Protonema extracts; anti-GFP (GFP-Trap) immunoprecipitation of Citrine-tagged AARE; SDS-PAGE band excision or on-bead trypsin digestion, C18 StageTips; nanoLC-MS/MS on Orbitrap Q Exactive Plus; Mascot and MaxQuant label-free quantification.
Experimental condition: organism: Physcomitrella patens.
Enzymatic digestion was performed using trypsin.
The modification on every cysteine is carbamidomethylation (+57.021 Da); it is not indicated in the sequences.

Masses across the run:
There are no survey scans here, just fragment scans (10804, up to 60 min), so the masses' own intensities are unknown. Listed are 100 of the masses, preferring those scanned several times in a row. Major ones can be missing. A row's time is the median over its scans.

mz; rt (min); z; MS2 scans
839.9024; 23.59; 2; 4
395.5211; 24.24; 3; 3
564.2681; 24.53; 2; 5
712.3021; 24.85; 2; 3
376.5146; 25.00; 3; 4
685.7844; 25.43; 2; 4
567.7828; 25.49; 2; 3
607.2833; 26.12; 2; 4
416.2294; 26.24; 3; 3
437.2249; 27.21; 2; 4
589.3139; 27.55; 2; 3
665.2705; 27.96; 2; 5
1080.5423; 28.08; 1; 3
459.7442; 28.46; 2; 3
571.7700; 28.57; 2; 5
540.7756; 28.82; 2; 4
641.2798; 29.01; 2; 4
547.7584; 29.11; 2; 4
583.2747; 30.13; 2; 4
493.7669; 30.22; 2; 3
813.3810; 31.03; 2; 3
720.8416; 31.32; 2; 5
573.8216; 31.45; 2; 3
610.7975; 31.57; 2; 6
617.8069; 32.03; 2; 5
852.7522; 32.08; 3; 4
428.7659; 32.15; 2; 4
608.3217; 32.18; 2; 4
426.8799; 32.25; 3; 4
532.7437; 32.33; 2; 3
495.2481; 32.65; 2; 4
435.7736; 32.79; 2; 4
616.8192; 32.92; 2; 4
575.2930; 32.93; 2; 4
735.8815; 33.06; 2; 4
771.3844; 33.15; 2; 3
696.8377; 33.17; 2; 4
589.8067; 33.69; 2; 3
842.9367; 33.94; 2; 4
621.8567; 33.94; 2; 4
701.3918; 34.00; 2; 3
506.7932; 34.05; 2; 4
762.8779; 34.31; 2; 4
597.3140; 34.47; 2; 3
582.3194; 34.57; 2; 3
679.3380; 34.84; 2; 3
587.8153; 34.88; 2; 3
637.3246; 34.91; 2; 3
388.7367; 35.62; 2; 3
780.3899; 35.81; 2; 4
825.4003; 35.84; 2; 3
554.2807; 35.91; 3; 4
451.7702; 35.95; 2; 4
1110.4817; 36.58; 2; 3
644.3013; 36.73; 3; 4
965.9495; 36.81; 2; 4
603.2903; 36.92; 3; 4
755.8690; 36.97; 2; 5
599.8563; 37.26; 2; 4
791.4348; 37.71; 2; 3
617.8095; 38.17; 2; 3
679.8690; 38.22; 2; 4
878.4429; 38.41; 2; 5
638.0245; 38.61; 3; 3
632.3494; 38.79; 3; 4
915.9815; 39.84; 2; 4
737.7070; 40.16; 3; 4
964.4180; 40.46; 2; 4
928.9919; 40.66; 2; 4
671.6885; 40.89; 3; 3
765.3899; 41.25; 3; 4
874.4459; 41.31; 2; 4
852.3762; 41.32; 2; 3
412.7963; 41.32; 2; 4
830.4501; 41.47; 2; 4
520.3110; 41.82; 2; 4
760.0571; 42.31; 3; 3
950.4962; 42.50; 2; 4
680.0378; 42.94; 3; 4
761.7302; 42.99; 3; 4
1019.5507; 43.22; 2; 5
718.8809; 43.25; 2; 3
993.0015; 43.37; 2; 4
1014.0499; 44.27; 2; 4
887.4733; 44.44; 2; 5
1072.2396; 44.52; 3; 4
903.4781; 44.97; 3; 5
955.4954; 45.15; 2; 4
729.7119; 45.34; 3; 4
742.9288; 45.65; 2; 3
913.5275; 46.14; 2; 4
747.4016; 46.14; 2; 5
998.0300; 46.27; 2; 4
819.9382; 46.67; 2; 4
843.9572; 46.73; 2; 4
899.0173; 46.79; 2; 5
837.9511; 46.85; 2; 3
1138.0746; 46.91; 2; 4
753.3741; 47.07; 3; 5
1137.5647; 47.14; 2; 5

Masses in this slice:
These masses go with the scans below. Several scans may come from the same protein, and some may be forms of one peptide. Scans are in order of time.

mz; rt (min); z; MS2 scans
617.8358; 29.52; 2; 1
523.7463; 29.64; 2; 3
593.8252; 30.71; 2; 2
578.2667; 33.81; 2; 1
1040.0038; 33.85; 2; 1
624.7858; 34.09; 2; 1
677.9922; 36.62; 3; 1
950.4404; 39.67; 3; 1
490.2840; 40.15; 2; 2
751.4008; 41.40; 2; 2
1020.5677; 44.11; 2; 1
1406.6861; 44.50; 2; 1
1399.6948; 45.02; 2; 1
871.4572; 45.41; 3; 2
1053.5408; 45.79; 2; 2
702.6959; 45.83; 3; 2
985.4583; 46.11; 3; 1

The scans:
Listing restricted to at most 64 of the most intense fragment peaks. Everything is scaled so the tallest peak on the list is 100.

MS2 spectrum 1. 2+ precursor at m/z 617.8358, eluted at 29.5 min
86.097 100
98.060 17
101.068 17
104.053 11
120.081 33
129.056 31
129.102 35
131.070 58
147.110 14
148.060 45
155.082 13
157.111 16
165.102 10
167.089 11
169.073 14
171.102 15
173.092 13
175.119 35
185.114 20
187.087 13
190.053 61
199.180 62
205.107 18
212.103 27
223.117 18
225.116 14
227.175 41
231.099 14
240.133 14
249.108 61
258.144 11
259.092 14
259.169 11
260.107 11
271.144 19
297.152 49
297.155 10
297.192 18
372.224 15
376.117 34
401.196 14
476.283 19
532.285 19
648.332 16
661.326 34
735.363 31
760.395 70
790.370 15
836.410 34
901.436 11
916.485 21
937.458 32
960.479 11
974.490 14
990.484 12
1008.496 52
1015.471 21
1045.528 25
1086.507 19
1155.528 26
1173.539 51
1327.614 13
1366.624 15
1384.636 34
Fragment matches: imm. L/I 86.097; y1 175.119; a2 199.180; b2 227.175; y4 476.283; y6 648.332; y7 735.363; y8 836.410; y9 937.458; y10-H2O 990.484; y10 1008.496
Likeliest peptide: LLATTSGDTTVR
Certainty: 99%
Protein: RING-type domain-containing protein (LOC112295374, A0A2K1L2X2, Physcomitrium patens)

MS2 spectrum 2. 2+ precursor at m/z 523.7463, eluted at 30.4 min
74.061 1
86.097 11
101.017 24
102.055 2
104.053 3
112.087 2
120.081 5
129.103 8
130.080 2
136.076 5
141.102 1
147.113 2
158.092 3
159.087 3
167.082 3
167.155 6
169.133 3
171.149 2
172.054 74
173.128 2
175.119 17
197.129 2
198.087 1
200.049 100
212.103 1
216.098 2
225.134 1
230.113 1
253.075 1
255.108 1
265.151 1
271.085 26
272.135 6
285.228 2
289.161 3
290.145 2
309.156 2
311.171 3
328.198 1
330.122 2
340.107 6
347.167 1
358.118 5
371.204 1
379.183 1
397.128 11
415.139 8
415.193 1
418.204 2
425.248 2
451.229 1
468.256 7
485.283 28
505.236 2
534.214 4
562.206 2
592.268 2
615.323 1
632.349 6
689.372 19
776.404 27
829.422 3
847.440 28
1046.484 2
Fragment matches: no ion series assigned
Likeliest peptide: no peptide assigned

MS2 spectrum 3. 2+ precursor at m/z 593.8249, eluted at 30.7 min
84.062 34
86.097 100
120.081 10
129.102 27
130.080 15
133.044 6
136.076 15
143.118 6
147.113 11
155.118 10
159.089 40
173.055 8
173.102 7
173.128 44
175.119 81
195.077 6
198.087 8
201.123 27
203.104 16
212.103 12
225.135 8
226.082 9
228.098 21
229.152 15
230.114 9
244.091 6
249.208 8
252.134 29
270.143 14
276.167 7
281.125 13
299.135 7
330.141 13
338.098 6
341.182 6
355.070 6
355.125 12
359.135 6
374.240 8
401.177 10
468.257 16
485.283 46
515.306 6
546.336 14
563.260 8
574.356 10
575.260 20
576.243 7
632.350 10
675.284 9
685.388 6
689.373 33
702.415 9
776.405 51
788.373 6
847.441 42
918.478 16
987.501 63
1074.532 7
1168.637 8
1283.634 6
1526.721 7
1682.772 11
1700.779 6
Fragment matches: imm. L/I 86.097; y1-H2O 129.102; y1 147.113; b2-NH3 226.082; b3-NH3 355.125; y3 374.240; y5 574.356; y6-NH3 685.388; y6 702.415
Likeliest peptide: QNEIQTVNIK
Certainty: 90%
Protein: Coatomer subunit beta' (LOC112289137, A9SAN0, Physcomitrium patens)

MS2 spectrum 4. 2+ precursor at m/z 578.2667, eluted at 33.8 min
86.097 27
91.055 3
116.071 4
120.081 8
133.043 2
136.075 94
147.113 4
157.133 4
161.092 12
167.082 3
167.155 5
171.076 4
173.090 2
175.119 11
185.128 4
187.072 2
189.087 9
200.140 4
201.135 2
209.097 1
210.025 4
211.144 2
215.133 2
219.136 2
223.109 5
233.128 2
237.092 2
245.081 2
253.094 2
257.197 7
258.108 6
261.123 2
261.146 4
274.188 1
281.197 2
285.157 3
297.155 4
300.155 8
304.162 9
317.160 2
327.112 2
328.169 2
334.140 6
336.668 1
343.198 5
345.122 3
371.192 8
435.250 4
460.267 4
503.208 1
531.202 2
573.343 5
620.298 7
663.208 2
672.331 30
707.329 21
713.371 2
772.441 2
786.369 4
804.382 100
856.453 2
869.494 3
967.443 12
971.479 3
Fragment matches: imm. C(cam) 133.043; imm. Y 136.075; a2 161.092; b2-H2O 171.076; y1 175.119; b2 189.087; YP-CO internal 233.128; YP internal 261.123; y2 274.188; PSC-H2O internal 327.112; b3-H2O 334.140; PSC internal 345.122; y3 460.267; PSCW internal 531.202; y4 620.298; y5 707.329; y6-H2O 786.369; y6 804.382; y7 967.443
Likeliest peptide: TSYPSCWVR
Certainty: 99%
Protein: Ribulose bisphosphate carboxylase small subunit, chloroplastic (LOC112290816, A0A2K1JM50, Physcomitrium patens)
Another precursor seems to contribute: IADAIPGVDER (2+), giving b2 185.128; b3 300.155; y2 304.162; b4 371.192; y6 672.331; y8 856.453; y9 971.479

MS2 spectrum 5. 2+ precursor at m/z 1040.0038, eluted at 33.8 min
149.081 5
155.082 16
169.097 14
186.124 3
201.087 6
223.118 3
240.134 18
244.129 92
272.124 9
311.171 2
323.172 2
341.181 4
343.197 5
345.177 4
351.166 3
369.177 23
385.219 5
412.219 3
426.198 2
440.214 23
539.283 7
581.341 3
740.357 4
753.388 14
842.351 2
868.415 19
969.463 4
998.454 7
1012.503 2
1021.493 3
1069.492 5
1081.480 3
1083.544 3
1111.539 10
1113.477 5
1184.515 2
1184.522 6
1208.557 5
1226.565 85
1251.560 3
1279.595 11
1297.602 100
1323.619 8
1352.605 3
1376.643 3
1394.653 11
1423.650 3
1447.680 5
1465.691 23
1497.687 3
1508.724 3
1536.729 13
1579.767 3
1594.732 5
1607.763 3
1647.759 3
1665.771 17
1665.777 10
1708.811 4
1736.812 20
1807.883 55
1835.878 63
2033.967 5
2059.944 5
Fragment matches: PG internal 155.082; AP internal 169.097; AE internal 201.087; APA internal 240.134; y3 244.129; VGD internal 272.124; APAA internal 311.171; y4 343.197; PVGD internal 369.177; b3 385.219; PAAEA internal 440.214; PAAEAV internal 539.283; b5 581.341; b7 753.388; b8 868.415; b9 969.463; y12-H2O 1021.493; a11 1083.544; b11 1111.539; b12-H2O 1208.557; b12 1226.565; b13-H2O 1279.595; b13 1297.602; b14-H2O 1376.643; b14 1394.653; b15-H2O 1447.680; b15 1465.691; a16 1508.724; b16 1536.729; b17-H2O 1647.759; b17 1665.771; a18 1708.811; b18 1736.812; a19 1807.883; b19 1835.878
Likeliest peptide: IDRPVGDDTAADAPAAEAVPGA
Certainty: 99%
Protein: Small ribosomal subunit protein eS1 (LOC112274112, A9T7N1, Physcomitrium patens)

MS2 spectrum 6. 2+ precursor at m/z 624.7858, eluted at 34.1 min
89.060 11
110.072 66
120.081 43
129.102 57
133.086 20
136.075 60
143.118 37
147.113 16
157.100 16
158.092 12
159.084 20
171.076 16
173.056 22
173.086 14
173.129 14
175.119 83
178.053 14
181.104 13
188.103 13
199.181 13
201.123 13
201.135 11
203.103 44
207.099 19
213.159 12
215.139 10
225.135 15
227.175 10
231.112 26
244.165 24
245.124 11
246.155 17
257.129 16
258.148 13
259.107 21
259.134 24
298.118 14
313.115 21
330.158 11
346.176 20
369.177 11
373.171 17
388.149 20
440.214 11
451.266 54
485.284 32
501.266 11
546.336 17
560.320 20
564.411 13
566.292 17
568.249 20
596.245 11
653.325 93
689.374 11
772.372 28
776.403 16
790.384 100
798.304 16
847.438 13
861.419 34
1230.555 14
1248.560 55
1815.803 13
Fragment matches: imm. H 110.072; imm. F 120.081; imm. Y 136.075; y1-NH3 158.092; y1 175.119; a2 231.112; b2 259.107; b3 388.149; y3 451.266; y4 566.292; a5 568.249; b5 596.245; y5 653.325; y6-H2O 772.372; y6 790.384; b7 798.304; y7 861.419; parent 1248.560
Likeliest peptide: [-17.0265]-QFEAHSDYIR
Certainty: 99%
Protein: Coatomer subunit beta' (LOC112289137, A9SAN0, Physcomitrium patens)

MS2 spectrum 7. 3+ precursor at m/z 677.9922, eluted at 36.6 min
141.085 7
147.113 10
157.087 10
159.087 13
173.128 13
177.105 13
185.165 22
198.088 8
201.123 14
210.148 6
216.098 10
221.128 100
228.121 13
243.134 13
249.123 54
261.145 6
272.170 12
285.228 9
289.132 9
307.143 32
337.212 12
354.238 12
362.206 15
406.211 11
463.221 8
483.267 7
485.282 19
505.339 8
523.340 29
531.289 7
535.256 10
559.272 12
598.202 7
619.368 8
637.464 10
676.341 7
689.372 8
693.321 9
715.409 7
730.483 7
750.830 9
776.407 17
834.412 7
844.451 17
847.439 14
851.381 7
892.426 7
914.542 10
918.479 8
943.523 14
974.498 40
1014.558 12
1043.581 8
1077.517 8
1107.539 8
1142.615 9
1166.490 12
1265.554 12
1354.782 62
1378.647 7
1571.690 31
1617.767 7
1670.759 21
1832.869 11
Fragment matches: y1 147.113; a2 221.128; b2 249.123; y2-H2O 289.132; y2 307.143; b3 362.206; y3 406.211; y4 535.256; y11^2+ 693.321; y12^2+ 750.830; y15^2+ 892.426; y8 974.498; y13 1571.690; y14 1670.759
Likeliest peptide: TFLVADNCHPQTIEVCK
Certainty: 99%
Protein: Glycine cleavage system P protein (LOC112278523, A0A2K1IAR7, Physcomitrium patens)

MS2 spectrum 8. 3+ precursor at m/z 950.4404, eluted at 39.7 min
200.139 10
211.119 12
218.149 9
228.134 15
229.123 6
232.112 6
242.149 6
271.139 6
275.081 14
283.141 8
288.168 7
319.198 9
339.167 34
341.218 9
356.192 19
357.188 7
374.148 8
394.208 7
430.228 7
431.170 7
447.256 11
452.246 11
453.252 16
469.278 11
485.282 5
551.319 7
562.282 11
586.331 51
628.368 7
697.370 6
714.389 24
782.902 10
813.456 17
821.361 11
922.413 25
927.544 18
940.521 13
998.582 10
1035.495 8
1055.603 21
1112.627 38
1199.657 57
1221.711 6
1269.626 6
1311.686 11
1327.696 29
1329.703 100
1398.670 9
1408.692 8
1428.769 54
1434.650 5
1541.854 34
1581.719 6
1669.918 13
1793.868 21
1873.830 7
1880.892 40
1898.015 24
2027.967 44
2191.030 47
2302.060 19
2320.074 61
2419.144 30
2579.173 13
Fragment matches: y2-H2O 200.139; y2 218.149; b3 271.139; y3 319.198; VNC internal 374.148; y4-NH3 430.228; b4 431.170; y4 447.256; y5 562.282; y14^2+ 782.902; y8 821.361; y9 922.413; y10 1035.495; y13 1408.692; y17 1793.868; y18 1880.892; y19 2027.967; y20 2191.030; y21-H2O 2302.060; y21 2320.074; y22 2419.144; y23 2579.173
Likeliest peptide: GVNCVEYFSGGDRPYLITGSDDQTAK
Certainty: 98%
Protein: Coatomer subunit beta' (LOC112289137, A9SAN0, Physcomitrium patens)

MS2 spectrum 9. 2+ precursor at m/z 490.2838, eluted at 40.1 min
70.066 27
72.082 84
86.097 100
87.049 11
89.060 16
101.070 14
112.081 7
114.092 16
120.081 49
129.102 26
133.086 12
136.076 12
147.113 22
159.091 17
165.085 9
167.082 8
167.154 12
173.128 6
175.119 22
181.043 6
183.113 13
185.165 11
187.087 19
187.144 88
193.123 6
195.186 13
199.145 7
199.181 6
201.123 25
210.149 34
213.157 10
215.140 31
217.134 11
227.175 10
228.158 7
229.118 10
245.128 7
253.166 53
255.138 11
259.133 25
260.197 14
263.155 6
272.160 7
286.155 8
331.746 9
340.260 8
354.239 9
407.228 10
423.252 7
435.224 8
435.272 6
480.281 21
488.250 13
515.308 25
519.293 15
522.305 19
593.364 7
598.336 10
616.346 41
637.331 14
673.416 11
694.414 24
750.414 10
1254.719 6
Fragment matches: imm. V 72.082; imm. L/I 86.097; y1-H2O 129.102; imm. Y 136.076; y1 147.113; imm. W 159.091; y2 260.197; TIG internal 272.160; b2 286.155; TIGY internal 435.224; y4 480.281; y5 593.364; y6 694.414
Likeliest peptide: VWTIGYIK
Certainty: 85%
Protein: Coatomer subunit beta' (LOC112289137, A9SAN0, Physcomitrium patens)
Another precursor seems to contribute: EVLDSFLR (2+), giving y1 175.119; b2 229.118; y3 435.272; y4 522.305; y5 637.331; y6 750.414

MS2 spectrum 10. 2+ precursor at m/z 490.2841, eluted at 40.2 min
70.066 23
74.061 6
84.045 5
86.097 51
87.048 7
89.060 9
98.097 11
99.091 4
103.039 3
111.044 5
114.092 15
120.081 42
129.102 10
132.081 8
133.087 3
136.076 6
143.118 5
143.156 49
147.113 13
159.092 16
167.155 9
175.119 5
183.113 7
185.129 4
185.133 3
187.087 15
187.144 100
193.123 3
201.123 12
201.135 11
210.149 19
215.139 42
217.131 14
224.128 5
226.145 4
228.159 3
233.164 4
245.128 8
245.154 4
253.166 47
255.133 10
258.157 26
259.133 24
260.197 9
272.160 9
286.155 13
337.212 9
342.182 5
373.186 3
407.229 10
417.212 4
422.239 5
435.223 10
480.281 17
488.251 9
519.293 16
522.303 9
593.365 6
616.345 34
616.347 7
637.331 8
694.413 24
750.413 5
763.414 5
Same precursor as scan 9 and at about the same time. Shared peaks include that scan's b2, y1, y2, y4, y5 and y6.
Fragment matches: imm. T 74.061; imm. L/I 86.097; y1-H2O 129.102; imm. Y 136.076; y1 147.113; imm. W 159.092; a2 258.157; y2 260.197; TIG internal 272.160; b2 286.155; TIGY internal 435.223; y4 480.281; y5 593.365; y6 694.413
Likeliest peptide: VWTIGYIK
Certainty: 80%
Protein: Coatomer subunit beta' (LOC112289137, A9SAN0, Physcomitrium patens), if the peptide is right

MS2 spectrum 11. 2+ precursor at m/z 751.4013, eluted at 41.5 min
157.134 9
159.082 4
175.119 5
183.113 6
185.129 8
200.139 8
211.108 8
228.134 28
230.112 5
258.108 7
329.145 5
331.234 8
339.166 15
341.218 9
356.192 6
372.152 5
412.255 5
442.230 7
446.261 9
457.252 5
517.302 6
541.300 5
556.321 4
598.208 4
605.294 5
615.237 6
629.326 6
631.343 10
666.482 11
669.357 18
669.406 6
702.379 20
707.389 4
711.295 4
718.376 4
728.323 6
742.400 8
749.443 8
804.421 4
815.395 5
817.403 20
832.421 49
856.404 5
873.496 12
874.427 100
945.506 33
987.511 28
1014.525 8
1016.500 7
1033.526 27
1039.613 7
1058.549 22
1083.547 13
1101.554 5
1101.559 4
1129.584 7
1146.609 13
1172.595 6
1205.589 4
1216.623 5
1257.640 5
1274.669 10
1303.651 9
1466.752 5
Fragment matches: a2 200.139; b2-NH3 211.108; b2 228.134; y2 230.112; b3-NH3 339.166; b3 356.192; y4 457.252; y5 556.321; y11-NH3^2+ 629.326; y6 669.406; parent-H2O^2+ 742.400; b7-H2O 815.395; y8 873.496; y9-NH3 1016.500; y9 1033.526; y10-NH3 1129.584; y10 1146.609; y11-NH3 1257.640; y11 1274.669
Likeliest peptide: QVQICGFLVARPN
Certainty: 99%
Protein: Ribulose bisphosphate carboxylase small subunit, chloroplastic (LOC112290816, A0A2K1JM50, Physcomitrium patens)
Another precursor seems to contribute: VQLAEQYLSSAALGDANADAIK (3+), giving y3 331.234; b3 341.218; b4 412.255; y4 446.261; y5 517.302; b5 541.300; y6 631.343; b6 669.357; y7 702.379; y8 817.403; b7 832.421; y9 874.427; b8 945.506; y10 987.511; y11 1058.549; y13 1216.623; y14 1303.651

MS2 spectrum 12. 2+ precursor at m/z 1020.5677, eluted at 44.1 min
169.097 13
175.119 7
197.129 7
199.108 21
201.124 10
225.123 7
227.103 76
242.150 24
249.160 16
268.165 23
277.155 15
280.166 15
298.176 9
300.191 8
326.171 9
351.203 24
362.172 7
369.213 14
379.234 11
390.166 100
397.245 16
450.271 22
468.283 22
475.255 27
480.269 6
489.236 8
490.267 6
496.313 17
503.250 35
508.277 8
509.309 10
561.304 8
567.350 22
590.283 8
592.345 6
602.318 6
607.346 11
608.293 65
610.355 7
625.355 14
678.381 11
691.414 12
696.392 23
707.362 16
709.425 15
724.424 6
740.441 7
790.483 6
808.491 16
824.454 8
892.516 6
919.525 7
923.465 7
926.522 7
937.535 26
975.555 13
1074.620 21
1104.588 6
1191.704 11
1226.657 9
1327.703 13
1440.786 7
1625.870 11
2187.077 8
Fragment matches: y2-H2O 201.124; b2-NH3 225.123; b2 242.150; PAV internal 268.165; PVT-H2O internal 280.166; PVT internal 298.176; VTV internal 300.191; VEP internal 326.171; PAVT internal 369.213; PEY internal 390.166; PVTV internal 397.245; PAVTV internal 468.283; VPEY internal 489.236; PVTVV internal 496.313; PEYL internal 503.250; b5 509.309; PAVTVV internal 567.350; y5-H2O 590.283; b6-H2O 592.345; y5 608.293; b6 610.355; b7-H2O 691.414; y6 707.362; b7 709.425; b8-H2O 790.483; b8 808.491; b9-H2O 919.525; b9 937.535
Likeliest peptide: IQPAVTVVEPVTVVPEYLS
Certainty: 90%
Protein: Plastid lipid-associated protein/fibrillin conserved domain-containing protein (LOC112287534, A0A2K1JYZ8, Physcomitrium patens)

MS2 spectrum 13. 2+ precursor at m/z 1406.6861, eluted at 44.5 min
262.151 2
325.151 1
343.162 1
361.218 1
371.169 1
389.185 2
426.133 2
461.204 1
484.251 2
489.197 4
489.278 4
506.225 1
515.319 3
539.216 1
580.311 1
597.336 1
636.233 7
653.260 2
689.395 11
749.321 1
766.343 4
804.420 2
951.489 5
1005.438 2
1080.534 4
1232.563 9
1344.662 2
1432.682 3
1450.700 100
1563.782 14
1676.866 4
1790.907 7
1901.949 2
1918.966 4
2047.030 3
Fragment matches: y2 262.151; b3-H2O 325.151; b3 343.162; y3 361.218; QQN internal 371.169; M[+15.9949]IQ internal 389.185; DYM[+15.9949] internal 426.133; IQQN internal 484.251; b4-NH3 489.197; y5 489.278; b4 506.225; DYM[+15.9949]I internal 539.216; b5-NH3 636.233; b5 653.260; y7 689.395; b6-NH3 749.321; b6 766.343; y8 804.420; y9 951.489; b8-NH3 1005.438; y10 1080.534; b10-NH3 1232.563; b11-H2O 1344.662; y13-H2O 1432.682; y13 1450.700; y14 1563.782; y15 1676.866; y16 1790.907; y17-NH3 1901.949; y17 1918.966; y18 2047.030
Likeliest peptide: QVDYM[+15.9949]IQQNLIPCIEFDTVGAVSR
Certainty: 99%
Protein: Ribulose bisphosphate carboxylase small subunit, chloroplastic (LOC112290816, A0A2K1JM50, Physcomitrium patens)

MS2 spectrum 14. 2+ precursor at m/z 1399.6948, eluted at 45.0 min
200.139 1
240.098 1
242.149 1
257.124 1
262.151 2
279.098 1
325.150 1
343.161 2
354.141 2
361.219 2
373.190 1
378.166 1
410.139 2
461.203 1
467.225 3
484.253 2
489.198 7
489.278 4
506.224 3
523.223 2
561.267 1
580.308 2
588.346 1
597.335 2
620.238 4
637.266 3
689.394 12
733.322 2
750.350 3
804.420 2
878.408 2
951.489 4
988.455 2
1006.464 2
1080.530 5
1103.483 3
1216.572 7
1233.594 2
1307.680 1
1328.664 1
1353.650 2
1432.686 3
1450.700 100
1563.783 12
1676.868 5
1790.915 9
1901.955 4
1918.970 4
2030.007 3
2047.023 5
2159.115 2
Fragment matches: a2 200.139; IQ internal 242.149; QQ internal 257.124; y2 262.151; DY internal 279.098; b3-H2O 325.150; b3 343.161; y3 361.219; MIQ internal 373.190; VDY internal 378.166; DYM internal 410.139; IQQN internal 484.253; b4-NH3 489.198; y5 489.278; b4 506.224; DYMI internal 523.223; y6 588.346; b5-NH3 620.238; b5 637.266; y7 689.394; b6-NH3 733.322; b6 750.350; y8 804.420; b7 878.408; y9 951.489; b8-H2O 988.455; b8 1006.464; y10 1080.530; b9-NH3 1103.483; b10-NH3 1216.572; b10 1233.594; b11-H2O 1328.664; y12 1353.650; y13-H2O 1432.686; y13 1450.700; y14 1563.783; y15 1676.868; y16 1790.915; y17-NH3 1901.955; y17 1918.970; y18-NH3 2030.007; y18 2047.023
Likeliest peptide: QVDYMIQQNLIPCIEFDTVGAVSR selected as M+2
Certainty: 99%
Protein: Ribulose bisphosphate carboxylase small subunit, chloroplastic (LOC112290816, A0A2K1JM50, Physcomitrium patens)

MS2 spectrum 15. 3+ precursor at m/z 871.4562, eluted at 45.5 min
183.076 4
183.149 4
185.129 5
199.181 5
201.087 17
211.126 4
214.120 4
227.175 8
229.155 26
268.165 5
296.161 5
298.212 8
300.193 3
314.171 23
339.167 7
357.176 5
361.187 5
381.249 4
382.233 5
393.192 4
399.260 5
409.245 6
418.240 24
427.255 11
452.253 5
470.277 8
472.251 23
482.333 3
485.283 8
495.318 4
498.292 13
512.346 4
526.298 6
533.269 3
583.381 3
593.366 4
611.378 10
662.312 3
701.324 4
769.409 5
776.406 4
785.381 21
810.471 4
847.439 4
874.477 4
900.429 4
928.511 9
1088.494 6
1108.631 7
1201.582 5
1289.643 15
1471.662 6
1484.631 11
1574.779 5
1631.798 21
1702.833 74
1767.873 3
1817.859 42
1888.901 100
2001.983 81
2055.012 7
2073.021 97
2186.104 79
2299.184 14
Fragment matches: b2-H2O 183.076; AL internal 185.129; LL-CO internal 199.181; b2 201.087; GGV internal 214.120; LL internal 227.175; b3-H2O 296.161; ALL internal 298.212; b3 314.171; GVEA internal 357.176; a4 399.260; b4-H2O 409.245; y4 418.240; b4 427.255; y5 533.269; a6 583.381; b6-H2O 593.366; b6 611.378; y6 662.312; y18-H2O^2+ 900.429; y10-NH3 1088.494; y11-NH3 1201.582; y12 1289.643; y15 1574.779; y16 1631.798; y17 1702.833; y18 1817.859; y19 1888.901; y20 2001.983; y21-H2O 2055.012; y21 2073.021; y22 2186.104; y23 2299.184
Likeliest peptide: EALLLAIADAGGVEALASEREDATAR
Certainty: 99%
Protein: Plastid lipid-associated protein/fibrillin conserved domain-containing protein (LOC112287534, A0A2K1JYZ8, Physcomitrium patens)

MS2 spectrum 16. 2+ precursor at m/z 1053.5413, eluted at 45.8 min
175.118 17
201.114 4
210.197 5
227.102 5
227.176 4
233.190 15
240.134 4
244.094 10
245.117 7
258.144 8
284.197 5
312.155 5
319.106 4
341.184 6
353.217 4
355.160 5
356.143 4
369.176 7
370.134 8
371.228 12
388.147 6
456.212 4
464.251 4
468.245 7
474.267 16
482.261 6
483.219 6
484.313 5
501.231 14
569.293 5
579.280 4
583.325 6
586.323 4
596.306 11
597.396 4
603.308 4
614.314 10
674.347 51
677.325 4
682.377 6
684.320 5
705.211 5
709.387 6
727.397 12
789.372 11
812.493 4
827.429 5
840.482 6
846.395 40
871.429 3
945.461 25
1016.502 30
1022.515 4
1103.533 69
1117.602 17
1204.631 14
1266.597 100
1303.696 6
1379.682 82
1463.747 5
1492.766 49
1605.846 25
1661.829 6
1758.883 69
Fragment matches: y1 175.118; LL internal 227.176; SGL-H2O internal 240.134; b2 244.094; SGL internal 258.144; GLL internal 284.197; b4-H2O 370.134; SGLL internal 371.228; b4 388.147; y4 474.267; b5-H2O 483.219; b5 501.231; a6 586.323; b6-H2O 596.306; y5 603.308; b6 614.314; y6 674.347; b7-H2O 709.387; b7 727.397; y7 789.372; a8 812.493; b8 840.482; y8 846.395; y9 945.461; y10 1016.502; y11 1103.533; y12 1266.597; y13 1379.682; y14 1492.766; y15 1605.846
Likeliest peptide: DQSGLLLLYSAVGDAEGLER
Certainty: 99%
Protein: Coatomer subunit beta' (LOC112289137, A9SAN0, Physcomitrium patens)

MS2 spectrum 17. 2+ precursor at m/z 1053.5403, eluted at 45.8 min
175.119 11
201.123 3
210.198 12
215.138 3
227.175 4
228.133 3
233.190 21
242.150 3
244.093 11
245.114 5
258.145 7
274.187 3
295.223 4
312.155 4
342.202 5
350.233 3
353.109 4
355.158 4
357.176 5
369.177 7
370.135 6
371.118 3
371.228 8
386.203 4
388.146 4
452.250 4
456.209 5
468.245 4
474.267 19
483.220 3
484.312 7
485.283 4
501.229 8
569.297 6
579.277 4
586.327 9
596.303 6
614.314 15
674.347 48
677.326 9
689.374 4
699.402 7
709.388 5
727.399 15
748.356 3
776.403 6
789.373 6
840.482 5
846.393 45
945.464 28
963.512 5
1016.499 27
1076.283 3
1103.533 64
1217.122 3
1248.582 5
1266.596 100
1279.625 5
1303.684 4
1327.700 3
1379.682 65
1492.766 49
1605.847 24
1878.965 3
Same precursor as scan 16 and at about the same time. The peaks in common include scan 16's y8, y9, y10, y11, y12, y13, y14 and y15.
Fragment matches: y1 175.119; LL internal 227.175; AVG internal 228.133; b2 244.093; SGL internal 258.145; b4-H2O 370.135; b4-NH3 371.118; SGLL internal 371.228; QSGL internal 386.203; b4 388.146; y4 474.267; b5-H2O 483.220; b5 501.229; b6-H2O 596.303; b6 614.314; y6 674.347; a7 699.402; b7-H2O 709.388; b7 727.399; y7 789.373; b8 840.482; y8 846.393; y9 945.464; y10 1016.499; y11 1103.533; y12-H2O 1248.582; y12 1266.596; y13 1379.682; y14 1492.766; y15 1605.847
Likeliest peptide: DQSGLLLLYSAVGDAEGLER
Certainty: 99%
Protein: Coatomer subunit beta' (LOC112289137, A9SAN0, Physcomitrium patens)

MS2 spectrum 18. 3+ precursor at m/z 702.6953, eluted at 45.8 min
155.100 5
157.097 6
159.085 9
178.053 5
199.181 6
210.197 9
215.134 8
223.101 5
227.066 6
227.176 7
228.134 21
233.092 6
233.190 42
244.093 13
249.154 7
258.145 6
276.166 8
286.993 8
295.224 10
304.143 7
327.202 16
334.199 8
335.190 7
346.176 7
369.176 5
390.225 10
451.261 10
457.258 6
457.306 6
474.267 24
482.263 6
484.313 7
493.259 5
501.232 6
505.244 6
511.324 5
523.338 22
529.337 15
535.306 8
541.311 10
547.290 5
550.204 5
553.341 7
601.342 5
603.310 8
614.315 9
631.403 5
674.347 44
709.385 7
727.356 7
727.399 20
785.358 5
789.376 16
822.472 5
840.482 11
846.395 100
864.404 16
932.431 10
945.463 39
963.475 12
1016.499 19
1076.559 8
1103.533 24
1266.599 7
The same neutral mass as scan 17, at another charge and at about the same time. Recurring here: that scan's y4, y6, y7, y8, y9, y10, y11 and y12.
Fragment matches: VG internal 157.097; LL-CO internal 199.181; b2-NH3 227.066; LL internal 227.176; AVG internal 228.134; b2 244.093; SGL internal 258.145; y4 474.267; b5 501.232; y5 603.310; b6 614.315; y6 674.347; b7-H2O 709.385; b7 727.399; y7 789.376; b8-H2O 822.472; b8 840.482; y8 846.395; y9 945.463; y10 1016.499; y11 1103.533; y12 1266.599
Likeliest peptide: DQSGLLLLYSAVGDAEGLER
Certainty: 99%
Protein: Coatomer subunit beta' (LOC112289137, A9SAN0, Physcomitrium patens)

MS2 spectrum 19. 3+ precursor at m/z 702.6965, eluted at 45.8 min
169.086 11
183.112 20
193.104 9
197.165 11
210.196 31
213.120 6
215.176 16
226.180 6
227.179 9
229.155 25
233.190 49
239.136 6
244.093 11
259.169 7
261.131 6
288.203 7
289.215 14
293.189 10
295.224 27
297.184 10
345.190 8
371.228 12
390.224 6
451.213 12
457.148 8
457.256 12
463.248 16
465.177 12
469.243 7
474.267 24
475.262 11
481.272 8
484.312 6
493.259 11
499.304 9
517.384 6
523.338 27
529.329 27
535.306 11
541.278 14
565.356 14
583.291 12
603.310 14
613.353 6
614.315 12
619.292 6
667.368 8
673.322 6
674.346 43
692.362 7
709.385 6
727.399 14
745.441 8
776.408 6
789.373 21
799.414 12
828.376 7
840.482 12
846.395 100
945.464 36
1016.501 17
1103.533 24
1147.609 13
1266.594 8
Same neutral mass as scan 16, in a different charge state and at about the same time. Recurring here: scan 16's y5, y6, y7, y8, y9, y10, y11 and y12.
Fragment matches: b2 244.093; SGLL internal 371.228; y4 474.267; y5 603.310; b6 614.315; y6 674.346; b7-H2O 709.385; b7 727.399; y7 789.373; b8 840.482; y8 846.395; y9 945.464; y10 1016.501; y11 1103.533; y12 1266.594
Likeliest peptide: DQSGLLLLYSAVGDAEGLER
Certainty: 99%
Protein: Coatomer subunit beta' (LOC112289137, A9SAN0, Physcomitrium patens)

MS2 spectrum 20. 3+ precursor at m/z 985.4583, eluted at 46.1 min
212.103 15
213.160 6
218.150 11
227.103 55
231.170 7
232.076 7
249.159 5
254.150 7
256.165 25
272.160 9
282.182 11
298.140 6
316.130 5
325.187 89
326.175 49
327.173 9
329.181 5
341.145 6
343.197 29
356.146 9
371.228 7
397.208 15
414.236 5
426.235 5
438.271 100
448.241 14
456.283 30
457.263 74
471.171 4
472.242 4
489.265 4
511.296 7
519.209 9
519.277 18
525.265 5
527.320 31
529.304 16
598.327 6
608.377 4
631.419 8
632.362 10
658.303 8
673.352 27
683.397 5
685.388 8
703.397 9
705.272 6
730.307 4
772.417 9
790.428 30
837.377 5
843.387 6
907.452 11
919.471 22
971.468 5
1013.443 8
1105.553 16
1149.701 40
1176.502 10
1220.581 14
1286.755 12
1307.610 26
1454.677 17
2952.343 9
Fragment matches: y2 218.150; SLA-H2O internal 254.150; ALA internal 256.165; SLA internal 272.160; PNL internal 325.187; y3-H2O 329.181; b4-H2O 341.145; y7-H2O^2+ 343.197; PEE internal 356.146; LADP internal 397.208; y4 448.241; DPEE internal 471.171; b5 472.242; PEEY internal 519.209; y5 519.277; b6-H2O 525.265; y6 632.362; b7 658.303; y7-H2O 685.388; y7 703.397; PEEYPN internal 730.307; y8-H2O 772.417; y8 790.428; y9 919.471; y17^2+ 971.468; b10 1013.443; y10 1105.553; b11 1176.502; y11 1220.581; y12 1307.610; y13 1454.677
Likeliest peptide: AAESLADPEEYPNLFSDWESALATEAK
Certainty: 99%
Protein: Coatomer subunit beta' (LOC112289137, A9SAN0, Physcomitrium patens)

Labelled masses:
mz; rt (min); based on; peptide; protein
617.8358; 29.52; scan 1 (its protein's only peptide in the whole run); LLATTSGDTTVR; RING-type domain-containing protein (A0A2K1L2X2) (rests on one peptide)
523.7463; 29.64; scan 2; no label; -
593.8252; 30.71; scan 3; QNEIQTVNIK; Coatomer subunit beta' (A9SAN0)
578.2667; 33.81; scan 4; TSYPSCWVR; Ribulose bisphosphate carboxylase small subunit, chloroplastic (A0A2K1JM50)
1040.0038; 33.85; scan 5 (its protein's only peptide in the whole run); IDRPVGDDTAADAPAAEAVPGA; Small ribosomal subunit protein eS1 (A9T7N1) (rests on one peptide)
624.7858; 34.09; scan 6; [-17.0265]-QFEAHSDYIR; Coatomer subunit beta' (A9SAN0)
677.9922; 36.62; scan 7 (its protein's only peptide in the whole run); TFLVADNCHPQTIEVCK; Glycine cleavage system P protein (A0A2K1IAR7) (rests on one peptide)
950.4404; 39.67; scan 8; GVNCVEYFSGGDRPYLITGSDDQTAK; Coatomer subunit beta' (A9SAN0)
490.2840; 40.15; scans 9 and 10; VWTIGYIK; Coatomer subunit beta' (A9SAN0)
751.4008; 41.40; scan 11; QVQICGFLVARPN; Ribulose bisphosphate carboxylase small subunit, chloroplastic (A0A2K1JM50)
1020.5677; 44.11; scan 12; IQPAVTVVEPVTVVPEYLS; Plastid lipid-associated protein/fibrillin conserved domain-containing protein (A0A2K1JYZ8)
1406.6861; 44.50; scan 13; QVDYM[+15.9949]IQQNLIPCIEFDTVGAVSR; Ribulose bisphosphate carboxylase small subunit, chloroplastic (A0A2K1JM50)
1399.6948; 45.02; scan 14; QVDYMIQQNLIPCIEFDTVGAVSR selected as M+2; Ribulose bisphosphate carboxylase small subunit, chloroplastic (A0A2K1JM50)
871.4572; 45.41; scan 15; EALLLAIADAGGVEALASEREDATAR; Plastid lipid-associated protein/fibrillin conserved domain-containing protein (A0A2K1JYZ8)
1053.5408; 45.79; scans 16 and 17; DQSGLLLLYSAVGDAEGLER; Coatomer subunit beta' (A9SAN0)
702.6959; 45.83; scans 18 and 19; DQSGLLLLYSAVGDAEGLER; Coatomer subunit beta' (A9SAN0)
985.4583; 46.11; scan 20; AAESLADPEEYPNLFSDWESALATEAK; Coatomer subunit beta' (A9SAN0)

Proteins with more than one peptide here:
- Scans 3, 6, 8, 9, 16, 17, 18, 19 and 20: 6 peptides of Coatomer subunit beta' (LOC112289137, A9SAN0, Physcomitrium patens). These scans cover residues 94-103, 187-212, 274-281, 319-328, 696-715 and 785-811 of its 909 residues. Scan 10 may belong here too.
- Scans 4, 11, 13 and 14: 3 peptides of Ribulose bisphosphate carboxylase small subunit, chloroplastic (LOC112290816, A0A2K1JM50, Physcomitrium patens). These scans cover residues 171-194, 236-244 and 253-265 of its 265 residues.
- Scans 12 and 15: 2 peptides of Plastid lipid-associated protein/fibrillin conserved domain-containing protein (LOC112287534, A0A2K1JYZ8, Physcomitrium patens). These scans cover residues 97-122 and 306-324 of its 324 residues.